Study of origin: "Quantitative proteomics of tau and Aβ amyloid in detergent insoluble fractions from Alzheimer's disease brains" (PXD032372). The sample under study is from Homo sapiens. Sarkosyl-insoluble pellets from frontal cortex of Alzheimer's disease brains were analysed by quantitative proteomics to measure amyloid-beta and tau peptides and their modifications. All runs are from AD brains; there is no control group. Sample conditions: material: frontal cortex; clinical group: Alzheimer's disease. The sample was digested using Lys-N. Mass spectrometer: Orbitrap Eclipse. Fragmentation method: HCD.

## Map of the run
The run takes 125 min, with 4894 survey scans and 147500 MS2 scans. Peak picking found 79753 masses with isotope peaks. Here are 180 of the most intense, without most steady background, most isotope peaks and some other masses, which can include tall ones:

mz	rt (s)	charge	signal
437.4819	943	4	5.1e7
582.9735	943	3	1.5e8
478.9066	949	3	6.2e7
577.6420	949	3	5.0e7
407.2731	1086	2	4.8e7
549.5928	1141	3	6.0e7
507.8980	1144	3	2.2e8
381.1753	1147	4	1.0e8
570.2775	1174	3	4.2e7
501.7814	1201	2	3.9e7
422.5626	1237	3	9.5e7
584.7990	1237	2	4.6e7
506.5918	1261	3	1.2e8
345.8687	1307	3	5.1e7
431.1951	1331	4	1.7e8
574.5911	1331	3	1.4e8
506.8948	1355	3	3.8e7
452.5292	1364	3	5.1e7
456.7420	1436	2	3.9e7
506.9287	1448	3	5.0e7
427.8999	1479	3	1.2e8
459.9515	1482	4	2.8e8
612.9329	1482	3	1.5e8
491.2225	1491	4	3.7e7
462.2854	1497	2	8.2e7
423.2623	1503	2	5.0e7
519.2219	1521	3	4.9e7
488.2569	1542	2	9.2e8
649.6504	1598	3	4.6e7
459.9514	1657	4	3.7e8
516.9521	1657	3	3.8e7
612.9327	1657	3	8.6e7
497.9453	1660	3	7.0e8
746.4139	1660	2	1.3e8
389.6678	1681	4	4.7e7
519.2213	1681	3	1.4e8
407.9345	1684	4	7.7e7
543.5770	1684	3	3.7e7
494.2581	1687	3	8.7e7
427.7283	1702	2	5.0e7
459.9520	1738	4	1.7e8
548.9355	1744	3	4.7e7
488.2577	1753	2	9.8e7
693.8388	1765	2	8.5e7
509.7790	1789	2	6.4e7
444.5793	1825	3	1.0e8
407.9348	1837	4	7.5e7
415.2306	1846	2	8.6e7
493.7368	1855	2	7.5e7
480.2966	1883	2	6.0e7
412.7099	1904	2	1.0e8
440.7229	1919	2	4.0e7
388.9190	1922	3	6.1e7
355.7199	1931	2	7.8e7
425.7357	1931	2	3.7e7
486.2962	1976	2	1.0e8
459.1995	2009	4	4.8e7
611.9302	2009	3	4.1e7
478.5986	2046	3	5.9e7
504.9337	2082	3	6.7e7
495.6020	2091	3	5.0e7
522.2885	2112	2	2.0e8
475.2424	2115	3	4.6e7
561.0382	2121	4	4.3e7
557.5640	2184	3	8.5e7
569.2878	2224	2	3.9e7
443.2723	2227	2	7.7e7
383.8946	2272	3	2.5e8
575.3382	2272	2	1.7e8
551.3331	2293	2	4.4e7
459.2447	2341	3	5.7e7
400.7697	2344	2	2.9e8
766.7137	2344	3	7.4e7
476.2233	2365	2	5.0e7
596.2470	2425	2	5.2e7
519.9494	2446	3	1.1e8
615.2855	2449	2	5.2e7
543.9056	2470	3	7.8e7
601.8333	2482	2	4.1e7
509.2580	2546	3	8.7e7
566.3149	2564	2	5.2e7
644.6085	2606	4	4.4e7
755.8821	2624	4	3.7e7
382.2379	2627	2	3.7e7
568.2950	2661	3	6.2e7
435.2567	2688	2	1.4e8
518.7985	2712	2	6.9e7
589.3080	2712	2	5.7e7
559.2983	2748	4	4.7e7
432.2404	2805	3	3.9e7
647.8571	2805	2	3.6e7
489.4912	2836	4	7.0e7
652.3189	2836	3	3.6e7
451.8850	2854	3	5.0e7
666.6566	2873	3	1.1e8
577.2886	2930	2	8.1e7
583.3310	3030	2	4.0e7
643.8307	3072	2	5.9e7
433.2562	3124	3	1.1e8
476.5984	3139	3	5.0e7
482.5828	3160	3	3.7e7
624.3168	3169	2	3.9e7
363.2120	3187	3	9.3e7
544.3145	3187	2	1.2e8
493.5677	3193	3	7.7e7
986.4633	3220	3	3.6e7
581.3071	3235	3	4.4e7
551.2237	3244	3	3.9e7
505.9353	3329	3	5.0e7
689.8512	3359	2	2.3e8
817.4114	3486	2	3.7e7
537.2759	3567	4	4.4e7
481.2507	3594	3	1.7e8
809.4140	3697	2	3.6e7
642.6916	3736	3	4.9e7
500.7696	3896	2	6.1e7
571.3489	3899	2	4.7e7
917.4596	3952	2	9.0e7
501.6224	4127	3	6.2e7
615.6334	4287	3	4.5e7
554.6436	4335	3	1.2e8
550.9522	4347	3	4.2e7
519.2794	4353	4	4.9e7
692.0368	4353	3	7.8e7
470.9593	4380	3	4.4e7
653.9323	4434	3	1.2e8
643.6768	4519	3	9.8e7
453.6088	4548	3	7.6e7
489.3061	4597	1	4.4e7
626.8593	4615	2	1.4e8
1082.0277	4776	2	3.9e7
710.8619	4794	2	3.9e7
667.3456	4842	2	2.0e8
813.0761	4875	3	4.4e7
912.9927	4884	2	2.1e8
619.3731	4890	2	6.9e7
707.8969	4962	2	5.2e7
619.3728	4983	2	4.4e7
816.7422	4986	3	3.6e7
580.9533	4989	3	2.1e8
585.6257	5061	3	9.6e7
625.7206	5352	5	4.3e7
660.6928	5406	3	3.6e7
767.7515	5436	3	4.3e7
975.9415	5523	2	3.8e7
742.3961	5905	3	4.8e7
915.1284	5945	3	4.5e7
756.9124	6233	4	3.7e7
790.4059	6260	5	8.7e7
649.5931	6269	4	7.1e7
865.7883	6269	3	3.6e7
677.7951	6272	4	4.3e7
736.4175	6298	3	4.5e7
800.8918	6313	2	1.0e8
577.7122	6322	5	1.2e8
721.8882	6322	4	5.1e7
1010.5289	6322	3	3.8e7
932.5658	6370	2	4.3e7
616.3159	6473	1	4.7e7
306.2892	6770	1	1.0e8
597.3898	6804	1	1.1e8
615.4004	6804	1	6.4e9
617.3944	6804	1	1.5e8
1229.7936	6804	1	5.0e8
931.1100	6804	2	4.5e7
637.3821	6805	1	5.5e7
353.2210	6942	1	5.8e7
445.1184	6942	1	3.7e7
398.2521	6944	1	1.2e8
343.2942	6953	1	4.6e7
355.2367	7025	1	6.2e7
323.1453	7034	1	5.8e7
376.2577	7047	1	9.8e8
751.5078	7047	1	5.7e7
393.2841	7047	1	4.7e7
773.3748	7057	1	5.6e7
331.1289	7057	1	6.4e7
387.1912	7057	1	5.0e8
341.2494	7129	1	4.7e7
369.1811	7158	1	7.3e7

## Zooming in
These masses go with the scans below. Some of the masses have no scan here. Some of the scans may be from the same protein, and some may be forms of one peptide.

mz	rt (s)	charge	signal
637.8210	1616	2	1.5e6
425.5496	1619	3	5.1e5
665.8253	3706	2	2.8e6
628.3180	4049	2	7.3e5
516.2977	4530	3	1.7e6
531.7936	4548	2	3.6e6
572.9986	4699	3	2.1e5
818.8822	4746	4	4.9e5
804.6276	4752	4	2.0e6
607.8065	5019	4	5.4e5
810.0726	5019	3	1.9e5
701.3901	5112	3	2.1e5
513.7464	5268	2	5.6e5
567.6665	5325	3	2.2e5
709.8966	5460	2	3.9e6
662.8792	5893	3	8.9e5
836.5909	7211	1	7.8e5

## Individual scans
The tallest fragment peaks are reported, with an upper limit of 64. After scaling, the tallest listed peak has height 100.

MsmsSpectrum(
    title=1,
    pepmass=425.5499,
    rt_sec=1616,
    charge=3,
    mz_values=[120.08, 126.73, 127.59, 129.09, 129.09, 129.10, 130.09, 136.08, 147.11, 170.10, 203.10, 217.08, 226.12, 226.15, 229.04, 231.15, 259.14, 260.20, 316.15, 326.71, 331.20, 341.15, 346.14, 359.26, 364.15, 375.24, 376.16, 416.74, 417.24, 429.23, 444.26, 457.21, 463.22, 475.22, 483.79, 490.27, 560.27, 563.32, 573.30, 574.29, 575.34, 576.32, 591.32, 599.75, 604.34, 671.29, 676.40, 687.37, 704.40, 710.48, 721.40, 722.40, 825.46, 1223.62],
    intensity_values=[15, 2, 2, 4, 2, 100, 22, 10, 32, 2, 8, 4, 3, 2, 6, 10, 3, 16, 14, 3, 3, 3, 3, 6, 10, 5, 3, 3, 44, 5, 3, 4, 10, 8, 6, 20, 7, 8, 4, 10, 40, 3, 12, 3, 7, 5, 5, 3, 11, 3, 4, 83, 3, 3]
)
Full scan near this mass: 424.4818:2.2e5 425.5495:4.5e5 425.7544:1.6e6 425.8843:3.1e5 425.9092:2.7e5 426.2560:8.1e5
Best match: KVFDPQNDKPS - 0.90
Protein: Actin-related protein 2/3 complex subunit 3 (ARPC3, O15145)
Fragment annotation:
120.08: imm F
203.10: y_2
331.20: y_3
375.24: b_3
490.27: b_4
560.27: y_5
671.29: y_6-NH3

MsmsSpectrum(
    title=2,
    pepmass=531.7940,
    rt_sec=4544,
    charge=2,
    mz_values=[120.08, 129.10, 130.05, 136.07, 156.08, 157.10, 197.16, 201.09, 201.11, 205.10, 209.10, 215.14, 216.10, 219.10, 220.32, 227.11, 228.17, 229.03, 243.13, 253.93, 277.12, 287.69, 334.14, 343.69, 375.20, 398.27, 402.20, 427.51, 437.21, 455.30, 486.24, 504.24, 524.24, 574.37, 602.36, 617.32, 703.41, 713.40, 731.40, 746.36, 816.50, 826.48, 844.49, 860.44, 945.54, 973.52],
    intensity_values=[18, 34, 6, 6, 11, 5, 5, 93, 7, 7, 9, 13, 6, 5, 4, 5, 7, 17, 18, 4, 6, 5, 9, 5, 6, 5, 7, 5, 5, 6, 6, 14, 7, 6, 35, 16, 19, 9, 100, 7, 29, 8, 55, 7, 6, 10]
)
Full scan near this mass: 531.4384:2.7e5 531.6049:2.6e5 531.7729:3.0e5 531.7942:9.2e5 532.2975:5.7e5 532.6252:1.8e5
Best match: KVGLGFELEA - 0.99
Protein: Non-selective voltage-gated ion channel VDAC3 (VDAC3, Q9Y277)
Fragment annotation:
120.08: imm F
129.10: internal-VG-CO
157.10: internal-VG
201.09: y_2-H2O
205.10: internal-GF
215.14: internal-EL-CO
219.10: y_2
228.17: b_2
243.13: internal-EL
277.12: internal-FE
334.14: internal-GFE
375.20: internal-GLGF
398.27: b_4
455.30: b_5
574.37: a_6
602.36: b_6
703.41: a_7
713.40: b_7-H2O
731.40: b_7
826.48: b_8-H2O
844.49: b_8

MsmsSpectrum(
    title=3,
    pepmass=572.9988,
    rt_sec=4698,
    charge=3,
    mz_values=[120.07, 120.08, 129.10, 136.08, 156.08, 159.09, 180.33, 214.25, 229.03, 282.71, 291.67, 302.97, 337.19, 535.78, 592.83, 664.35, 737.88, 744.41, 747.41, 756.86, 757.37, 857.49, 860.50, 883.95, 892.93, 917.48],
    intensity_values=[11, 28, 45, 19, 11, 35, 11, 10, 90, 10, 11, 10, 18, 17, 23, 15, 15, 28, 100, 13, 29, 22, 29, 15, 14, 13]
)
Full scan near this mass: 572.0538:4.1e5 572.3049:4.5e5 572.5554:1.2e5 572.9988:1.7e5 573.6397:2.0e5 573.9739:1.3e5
Best match: KLIGNM[Oxidation]ALLPIRSQF - 0.90
Protein: Actin-related protein 2/3 complex subunit 3 (ARPC3, O15145)
Fragment annotation:
120.08: imm F
337.19: b_6²⁺
744.41: b_7
747.41: y_6
857.49: b_8
860.50: y_7

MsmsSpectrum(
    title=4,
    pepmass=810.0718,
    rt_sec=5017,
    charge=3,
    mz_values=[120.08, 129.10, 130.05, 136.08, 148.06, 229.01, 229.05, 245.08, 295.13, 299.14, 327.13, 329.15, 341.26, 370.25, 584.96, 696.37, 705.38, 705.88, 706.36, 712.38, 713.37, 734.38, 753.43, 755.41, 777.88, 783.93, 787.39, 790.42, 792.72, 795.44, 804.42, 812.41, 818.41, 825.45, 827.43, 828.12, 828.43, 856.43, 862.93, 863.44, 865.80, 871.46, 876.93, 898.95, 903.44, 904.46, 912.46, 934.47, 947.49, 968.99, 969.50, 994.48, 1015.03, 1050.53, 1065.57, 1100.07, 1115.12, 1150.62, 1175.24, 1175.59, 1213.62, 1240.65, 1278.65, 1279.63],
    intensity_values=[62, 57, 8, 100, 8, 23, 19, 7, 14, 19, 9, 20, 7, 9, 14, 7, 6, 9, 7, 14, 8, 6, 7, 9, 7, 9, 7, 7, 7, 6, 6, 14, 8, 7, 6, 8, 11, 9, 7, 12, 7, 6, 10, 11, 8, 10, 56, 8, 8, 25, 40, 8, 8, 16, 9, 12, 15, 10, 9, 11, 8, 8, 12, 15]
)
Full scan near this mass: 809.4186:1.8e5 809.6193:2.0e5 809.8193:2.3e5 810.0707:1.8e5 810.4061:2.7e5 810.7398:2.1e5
Best match: KGPAPRETKDTDIVDEAIYYF - 0.90
Protein: Actin-related protein 2/3 complex subunit 3 (ARPC3, O15145)
Fragment annotation:
120.08: imm F
136.08: imm Y
329.15: y_2
696.37: b_13-H2O²⁺
812.41: b_15²⁺
876.93: b_16²⁺
903.44: b_17-H2O²⁺
912.46: b_17²⁺
968.99: b_18²⁺
969.50: b_18²⁺ iso1
1050.53: b_19²⁺
1278.65: b_12-H2O

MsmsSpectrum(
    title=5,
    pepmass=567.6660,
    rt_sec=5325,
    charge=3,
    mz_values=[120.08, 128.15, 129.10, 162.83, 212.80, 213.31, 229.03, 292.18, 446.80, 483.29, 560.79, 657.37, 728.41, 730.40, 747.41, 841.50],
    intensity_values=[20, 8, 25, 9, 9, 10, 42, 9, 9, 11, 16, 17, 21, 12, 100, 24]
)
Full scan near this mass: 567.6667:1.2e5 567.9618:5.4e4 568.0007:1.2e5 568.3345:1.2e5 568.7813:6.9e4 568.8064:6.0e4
Relative to scan 3, the neutral mass is about 16.00 Da lighter. Shared peaks include scan 3's y_6. Shifted by that mass: scan 3's b_7 to 728.41, b_8 to 841.50.
Best match: KLIGNMALLPIRSQF - 0.90
Protein: Actin-related protein 2/3 complex subunit 3 (ARPC3, O15145)
Fragment annotation:
120.08: imm F
657.37: b_6
728.41: b_7
730.40: y_13²⁺
747.41: y_6
841.50: b_8

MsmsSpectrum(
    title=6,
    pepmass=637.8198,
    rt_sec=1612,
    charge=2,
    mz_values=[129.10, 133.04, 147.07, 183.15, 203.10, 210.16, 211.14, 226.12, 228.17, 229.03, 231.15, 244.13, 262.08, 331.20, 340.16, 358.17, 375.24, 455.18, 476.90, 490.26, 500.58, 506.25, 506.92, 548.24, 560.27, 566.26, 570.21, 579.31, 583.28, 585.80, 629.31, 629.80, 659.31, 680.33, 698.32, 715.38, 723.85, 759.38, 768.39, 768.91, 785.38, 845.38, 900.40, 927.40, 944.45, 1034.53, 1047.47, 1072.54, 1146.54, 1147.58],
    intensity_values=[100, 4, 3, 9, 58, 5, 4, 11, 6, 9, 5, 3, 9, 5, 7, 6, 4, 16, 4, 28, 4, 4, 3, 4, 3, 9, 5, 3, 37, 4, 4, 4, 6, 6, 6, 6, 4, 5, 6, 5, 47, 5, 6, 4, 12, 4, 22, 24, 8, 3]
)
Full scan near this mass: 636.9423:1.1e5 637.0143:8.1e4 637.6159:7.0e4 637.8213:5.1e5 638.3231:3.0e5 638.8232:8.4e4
Same neutral mass as scan 1, at another charge and at about the same time. Recurring here: scan 1's b_3, b_4, y_2, y_3 and y_5.
Best match: KVFDPQNDKPS - 0.99
Protein: Actin-related protein 2/3 complex subunit 3 (ARPC3, O15145)
Fragment annotation:
203.10: y_2
210.16: b_2-H2O
211.14: b_2-NH3
226.12: internal-PQ
228.17: b_2
244.13: internal-DK
331.20: y_3
340.16: internal-PQN
358.17: internal-NDK
375.24: b_3
455.18: internal-DPQN
490.26: b_4
560.27: y_5
583.28: internal-PQNDK
629.31: precursor-NH3²⁺
680.33: internal-PQNDKP
715.38: b_6
785.38: y_7
900.40: y_8
944.45: b_8
1047.47: y_9
1072.54: b_9
1146.54: y_10

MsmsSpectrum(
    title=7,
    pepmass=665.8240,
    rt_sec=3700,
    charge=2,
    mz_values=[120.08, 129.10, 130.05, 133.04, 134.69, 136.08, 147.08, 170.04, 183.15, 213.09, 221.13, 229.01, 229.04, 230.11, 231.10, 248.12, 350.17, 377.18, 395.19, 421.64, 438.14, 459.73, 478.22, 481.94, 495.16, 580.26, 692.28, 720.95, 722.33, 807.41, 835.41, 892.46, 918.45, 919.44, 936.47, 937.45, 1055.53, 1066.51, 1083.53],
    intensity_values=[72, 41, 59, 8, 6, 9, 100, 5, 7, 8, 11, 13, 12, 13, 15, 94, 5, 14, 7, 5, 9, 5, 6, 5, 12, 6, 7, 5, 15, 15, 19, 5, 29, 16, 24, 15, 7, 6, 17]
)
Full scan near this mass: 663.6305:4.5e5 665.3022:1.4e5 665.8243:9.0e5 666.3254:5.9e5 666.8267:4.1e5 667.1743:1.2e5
Best match: KVC[Carbamidomethyl]NYGLTFTQ - 0.99
Protein: Non-selective voltage-gated ion channel VDAC3 (VDAC3, Q9Y277)
Fragment annotation:
120.08: imm F
130.05: y_1-NH3
133.04: imm C(cam)
136.08: imm Y
147.08: y_1
230.11: y_2-H2O
231.10: y_2-NH3
248.12: y_2
350.17: internal-TFT
377.18: y_3-H2O
395.19: y_3
459.73: b_8-H2O²⁺
478.22: y_4-H2O
495.16: internal-C[Carbamidomethyl]NYG
722.33: b_6
807.41: a_7
835.41: b_7
918.45: b_8-H2O
919.44: b_8-NH3
936.47: b_8
1055.53: a_9
1066.51: b_9-NH3
1083.53: b_9

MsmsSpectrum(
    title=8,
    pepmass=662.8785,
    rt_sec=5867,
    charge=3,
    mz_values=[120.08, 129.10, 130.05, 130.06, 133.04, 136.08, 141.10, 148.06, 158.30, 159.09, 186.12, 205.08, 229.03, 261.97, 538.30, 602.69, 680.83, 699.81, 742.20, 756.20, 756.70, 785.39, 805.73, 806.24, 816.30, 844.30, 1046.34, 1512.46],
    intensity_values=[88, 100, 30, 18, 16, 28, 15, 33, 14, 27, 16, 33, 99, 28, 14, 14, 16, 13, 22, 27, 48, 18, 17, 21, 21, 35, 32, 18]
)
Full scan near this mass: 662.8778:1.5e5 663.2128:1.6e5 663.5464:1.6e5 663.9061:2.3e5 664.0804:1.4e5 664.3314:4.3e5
Best match: no reliable match

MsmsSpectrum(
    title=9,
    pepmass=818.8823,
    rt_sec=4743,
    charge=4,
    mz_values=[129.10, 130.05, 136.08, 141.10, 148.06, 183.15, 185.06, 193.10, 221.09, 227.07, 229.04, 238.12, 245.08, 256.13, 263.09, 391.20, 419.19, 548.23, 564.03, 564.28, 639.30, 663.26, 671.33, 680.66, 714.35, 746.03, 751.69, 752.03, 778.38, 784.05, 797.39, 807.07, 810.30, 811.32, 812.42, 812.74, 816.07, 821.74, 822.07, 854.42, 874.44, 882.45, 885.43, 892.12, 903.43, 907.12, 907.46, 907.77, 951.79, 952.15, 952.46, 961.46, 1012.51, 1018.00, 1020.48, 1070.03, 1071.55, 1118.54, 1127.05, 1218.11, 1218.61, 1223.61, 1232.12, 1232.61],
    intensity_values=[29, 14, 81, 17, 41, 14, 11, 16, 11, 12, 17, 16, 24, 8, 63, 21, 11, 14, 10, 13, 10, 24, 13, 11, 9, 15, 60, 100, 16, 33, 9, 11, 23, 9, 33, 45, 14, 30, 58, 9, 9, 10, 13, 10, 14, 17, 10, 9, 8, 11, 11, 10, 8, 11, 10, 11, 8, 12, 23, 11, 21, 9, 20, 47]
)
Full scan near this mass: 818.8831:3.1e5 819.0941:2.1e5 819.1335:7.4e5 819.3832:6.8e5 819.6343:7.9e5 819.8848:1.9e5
Best match: KPFPWGD[Carbamidomethyl]GNHTLFHNPHVNPLPTGYEDE - 0.15; KPFPWGDGNH[Carbamidomethyl]TLFHNPHVNPLPTGYEDE - 0.10; KPFPWGDGNHTLFH[Carbamidomethyl]NPHVNPLPTGYEDE - 0.10
Protein: Cytochrome c oxidase subunit 6A1, mitochondrial (COX6A1, P12074), if the peptide is right
Fragment annotation, assuming the first:
130.05: y_1-H2O
136.08: imm Y
148.06: y_1
238.12: internal-PTG-H2O
245.08: y_2-H2O
256.13: internal-PTG
263.09: y_2
419.19: internal-PTGY
639.30: b_11-NH3²⁺
680.66: b_17³⁺
751.69: b_19³⁺
752.03: b_19³⁺ iso1
784.05: b_20³⁺
810.30: y_7
821.74: b_21³⁺
822.07: b_21³⁺ iso1
885.43: b_7
903.43: b_15²⁺
1020.48: b_17²⁺
1070.03: b_18²⁺
1118.54: b_19-NH3²⁺
1127.05: b_19²⁺
1223.61: b_21-NH3²⁺
1232.12: b_21²⁺
1232.61: b_21²⁺ iso1

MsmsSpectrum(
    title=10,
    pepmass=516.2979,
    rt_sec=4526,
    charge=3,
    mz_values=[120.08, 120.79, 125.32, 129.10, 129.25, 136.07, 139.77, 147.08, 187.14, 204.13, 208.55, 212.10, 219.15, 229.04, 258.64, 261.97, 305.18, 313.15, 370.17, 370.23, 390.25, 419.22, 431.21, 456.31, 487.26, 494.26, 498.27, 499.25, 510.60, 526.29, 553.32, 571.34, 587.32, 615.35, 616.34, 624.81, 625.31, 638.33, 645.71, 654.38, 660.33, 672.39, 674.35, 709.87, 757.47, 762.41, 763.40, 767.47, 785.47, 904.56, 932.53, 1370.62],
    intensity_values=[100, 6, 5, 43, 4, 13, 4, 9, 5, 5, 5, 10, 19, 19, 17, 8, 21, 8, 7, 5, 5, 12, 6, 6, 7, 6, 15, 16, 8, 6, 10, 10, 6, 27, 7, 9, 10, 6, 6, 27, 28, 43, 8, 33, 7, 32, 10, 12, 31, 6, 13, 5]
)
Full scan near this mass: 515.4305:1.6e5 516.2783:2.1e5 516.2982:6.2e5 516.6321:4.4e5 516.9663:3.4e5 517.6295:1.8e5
Best match: KLTLDTIFVPNTGK - 0.99
Protein: Non-selective voltage-gated ion channel VDAC3 (VDAC3, Q9Y277)
Fragment annotation:
120.08: imm F
129.10: y_1-H2O
204.13: y_2
212.10: internal-PN
258.64: y_5²⁺
305.18: y_3
313.15: internal-PNT
370.17: internal-PNTG
419.22: y_4
431.21: internal-TLDT
456.31: b_4
498.27: y_5-H2O
499.25: y_5-NH3
553.32: b_5-H2O
571.34: b_5
615.35: y_6
654.38: b_6-H2O
672.39: b_6
757.47: a_7
762.41: y_7
767.47: b_7-H2O
785.47: b_7
932.53: b_8

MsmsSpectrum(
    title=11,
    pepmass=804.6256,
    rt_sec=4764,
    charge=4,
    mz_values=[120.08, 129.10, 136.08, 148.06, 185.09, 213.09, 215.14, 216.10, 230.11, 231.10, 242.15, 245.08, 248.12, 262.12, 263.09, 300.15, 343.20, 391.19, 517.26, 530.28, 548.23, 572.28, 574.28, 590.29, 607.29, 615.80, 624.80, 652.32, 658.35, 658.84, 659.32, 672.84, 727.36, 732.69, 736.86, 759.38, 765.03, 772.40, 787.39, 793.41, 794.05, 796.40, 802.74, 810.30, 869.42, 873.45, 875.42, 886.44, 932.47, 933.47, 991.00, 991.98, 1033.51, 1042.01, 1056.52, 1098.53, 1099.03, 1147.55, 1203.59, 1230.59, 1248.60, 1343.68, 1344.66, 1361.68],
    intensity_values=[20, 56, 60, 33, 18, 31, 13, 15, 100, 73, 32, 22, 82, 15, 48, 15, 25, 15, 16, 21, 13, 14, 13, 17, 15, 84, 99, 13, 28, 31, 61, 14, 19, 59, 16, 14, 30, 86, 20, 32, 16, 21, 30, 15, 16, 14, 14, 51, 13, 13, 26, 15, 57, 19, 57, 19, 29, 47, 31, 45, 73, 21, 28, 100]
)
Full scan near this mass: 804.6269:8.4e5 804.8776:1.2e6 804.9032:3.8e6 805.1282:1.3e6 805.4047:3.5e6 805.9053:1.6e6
Best match: KPFPWGDGNHTLFHNPHVNPLPTGYEDE - 0.60
Protein: Cytochrome c oxidase subunit 6A1, mitochondrial (COX6A1, P12074), if the peptide is right
Fragment annotation:
120.08: imm F
136.08: imm Y
148.06: y_1
245.08: y_2-H2O
263.09: y_2
732.69: b_19³⁺
765.03: b_20³⁺
802.74: b_21³⁺
810.30: y_7
991.98: b_17²⁺
1098.53: b_19²⁺
1099.03: b_19²⁺ iso1
1203.59: b_21²⁺

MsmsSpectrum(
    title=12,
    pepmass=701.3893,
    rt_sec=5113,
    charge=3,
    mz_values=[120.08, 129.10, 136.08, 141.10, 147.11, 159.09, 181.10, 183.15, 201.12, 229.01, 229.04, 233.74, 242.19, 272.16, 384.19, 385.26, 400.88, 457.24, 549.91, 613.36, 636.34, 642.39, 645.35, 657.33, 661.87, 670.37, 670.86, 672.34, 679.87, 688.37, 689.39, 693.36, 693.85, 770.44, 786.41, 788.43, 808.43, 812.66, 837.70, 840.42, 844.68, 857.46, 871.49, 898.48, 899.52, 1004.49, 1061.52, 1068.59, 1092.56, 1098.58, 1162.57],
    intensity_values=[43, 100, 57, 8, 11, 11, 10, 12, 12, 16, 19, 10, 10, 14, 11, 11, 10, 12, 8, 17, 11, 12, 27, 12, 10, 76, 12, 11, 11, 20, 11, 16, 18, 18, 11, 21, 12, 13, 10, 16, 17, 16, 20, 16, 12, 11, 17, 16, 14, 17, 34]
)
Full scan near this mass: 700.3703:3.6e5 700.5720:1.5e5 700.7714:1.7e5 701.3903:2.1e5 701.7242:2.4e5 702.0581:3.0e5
Best match: KVNN[Deamidated]ASLIGLGYTQTLRPGV - 0.50; KVN[Deamidated]NASLIGLGYTQTLRPGV - 0.35
Protein: Non-selective voltage-gated ion channel VDAC3 (VDAC3, Q9Y277)
Fragment annotation, assuming the first:
136.08: imm Y
272.16: y_3
457.24: b_4
642.39: y_6
770.44: y_7
871.49: y_8
898.48: b_9
1068.59: b_11

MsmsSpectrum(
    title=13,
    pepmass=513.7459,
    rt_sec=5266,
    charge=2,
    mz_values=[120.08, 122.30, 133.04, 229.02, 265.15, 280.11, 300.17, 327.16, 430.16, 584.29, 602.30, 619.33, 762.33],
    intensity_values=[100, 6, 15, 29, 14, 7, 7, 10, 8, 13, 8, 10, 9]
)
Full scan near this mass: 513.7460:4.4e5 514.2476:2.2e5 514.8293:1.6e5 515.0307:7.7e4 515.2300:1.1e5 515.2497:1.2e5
Best match: KWWTC[Carbamidomethyl]FV - 0.90
Protein: Actin-related protein 2/3 complex subunit 3 (ARPC3, O15145)
Fragment annotation:
120.08: imm F
133.04: imm C(cam)
265.15: y_2
584.29: b_4-H2O
602.30: b_4
762.33: b_5

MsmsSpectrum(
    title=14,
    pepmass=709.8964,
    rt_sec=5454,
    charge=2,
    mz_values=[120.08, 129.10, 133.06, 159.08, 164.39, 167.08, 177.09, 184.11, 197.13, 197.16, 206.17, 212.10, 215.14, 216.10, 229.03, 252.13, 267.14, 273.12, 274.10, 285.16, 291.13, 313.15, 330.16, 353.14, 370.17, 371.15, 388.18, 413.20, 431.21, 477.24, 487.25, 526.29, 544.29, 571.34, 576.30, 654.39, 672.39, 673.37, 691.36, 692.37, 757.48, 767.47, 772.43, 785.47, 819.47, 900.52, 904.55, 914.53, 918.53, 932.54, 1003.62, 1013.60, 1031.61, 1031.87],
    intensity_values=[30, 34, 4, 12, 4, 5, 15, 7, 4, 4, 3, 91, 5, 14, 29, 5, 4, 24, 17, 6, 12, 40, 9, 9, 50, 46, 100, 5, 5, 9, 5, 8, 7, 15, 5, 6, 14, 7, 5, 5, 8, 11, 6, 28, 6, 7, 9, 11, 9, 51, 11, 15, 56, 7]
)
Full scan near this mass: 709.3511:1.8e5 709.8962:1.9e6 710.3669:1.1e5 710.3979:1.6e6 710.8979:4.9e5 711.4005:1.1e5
Relative to scan 10, this peptide measures about 128.09 Da lighter. Shared peaks include scan 10's b_5, b_6, b_7 and b_8. Shifted by that mass: that scan's y_3 to 177.09 (y_2 here), y_4 to 291.13 (y_3 here), y_6 to 487.25 (y_5 here).
Best match: KLTLDTIFVPNTG - 0.99
Protein: Non-selective voltage-gated ion channel VDAC3 (VDAC3, Q9Y277)
Fragment annotation:
120.08: imm F
159.08: y_2-H2O
177.09: y_2
184.11: internal-PN-CO
197.13: internal-VP
212.10: internal-PN
215.14: internal-LT
216.10: internal-NT
273.12: y_3-H2O
274.10: y_3-NH3
291.13: y_3
313.15: internal-PNT
330.16: internal-TLD
370.17: y_4-H2O
371.15: y_4-NH3
388.18: y_4
431.21: internal-TLDT
477.24: internal-DTIF
487.25: y_5
571.34: b_5
654.39: b_6-H2O
672.39: b_6
757.48: a_7
767.47: b_7-H2O
785.47: b_7
904.55: a_8
914.53: b_8-H2O
932.54: b_8
1003.62: a_9
1013.60: b_9-H2O
1031.61: b_9

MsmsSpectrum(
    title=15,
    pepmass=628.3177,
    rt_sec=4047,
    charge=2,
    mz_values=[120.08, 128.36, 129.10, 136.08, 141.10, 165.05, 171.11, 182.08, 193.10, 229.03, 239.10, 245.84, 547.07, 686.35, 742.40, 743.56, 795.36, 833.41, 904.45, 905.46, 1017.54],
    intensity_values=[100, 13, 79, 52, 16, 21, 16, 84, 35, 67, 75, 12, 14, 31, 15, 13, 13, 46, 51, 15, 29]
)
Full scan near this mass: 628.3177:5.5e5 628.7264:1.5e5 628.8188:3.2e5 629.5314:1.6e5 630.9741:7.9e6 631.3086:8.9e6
Best match: KLSQNN[Deamidated]FALGY - 0.45; KLSQN[Deamidated]NFALGY - 0.40; KLSQ[Deamidated]NNFALGY - 0.10
Protein: Non-selective voltage-gated ion channel VDAC3 (VDAC3, Q9Y277)
Fragment annotation, assuming the first:
120.08: imm F
136.08: imm Y
171.11: internal-LG
182.08: y_1
239.10: y_2
686.35: b_6
833.41: b_7
904.45: b_8
1017.54: b_9

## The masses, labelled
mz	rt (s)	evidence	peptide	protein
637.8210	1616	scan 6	KVFDPQNDKPS	ARPC3
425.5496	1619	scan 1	KVFDPQNDKPS	ARPC3
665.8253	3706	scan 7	KVC[Carbamidomethyl]NYGLTFTQ	VDAC3
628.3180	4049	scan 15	KLSQNN[Deamidated]FALGY (site uncertain)	VDAC3
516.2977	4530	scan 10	KLTLDTIFVPNTGK	VDAC3
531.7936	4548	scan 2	KVGLGFELEA	VDAC3
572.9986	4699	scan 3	KLIGNM[Oxidation]ALLPIRSQF	ARPC3
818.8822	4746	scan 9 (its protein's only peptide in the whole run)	KPFPWGD[Carbamidomethyl]GNHTLFHNPHVNPLPTGYEDE (only a guess)	COX6A1, if the peptide is right (rests on one peptide)
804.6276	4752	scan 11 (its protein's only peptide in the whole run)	KPFPWGDGNHTLFHNPHVNPLPTGYEDE (uncertain)	COX6A1, if the peptide is right (rests on one peptide)
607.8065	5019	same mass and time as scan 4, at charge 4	KGPAPRETKDTDIVDEAIYYF	ARPC3
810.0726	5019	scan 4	KGPAPRETKDTDIVDEAIYYF	ARPC3
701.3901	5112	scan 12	KVNN[Deamidated]ASLIGLGYTQTLRPGV (site uncertain)	VDAC3
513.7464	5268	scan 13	KWWTC[Carbamidomethyl]FV	ARPC3
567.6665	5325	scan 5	KLIGNMALLPIRSQF	ARPC3
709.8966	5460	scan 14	KLTLDTIFVPNTG	VDAC3
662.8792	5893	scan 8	unlabelled	-
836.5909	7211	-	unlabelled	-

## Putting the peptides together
- Scans 1, 3, 4, 5, 6 and 13: 4 peptides of Actin-related protein 2/3 complex subunit 3 (ARPC3, O15145). These scans cover residues 14-49 and 147-164 of its 178 residues.
- Scans 2, 7, 10, 12, 14 and 15: 6 peptides of Non-selective voltage-gated ion channel VDAC3 (VDAC3, Q9Y277). These scans cover residues 63-73, 96-109, 163-173, 236-255 and 274-283 of its 283 residues.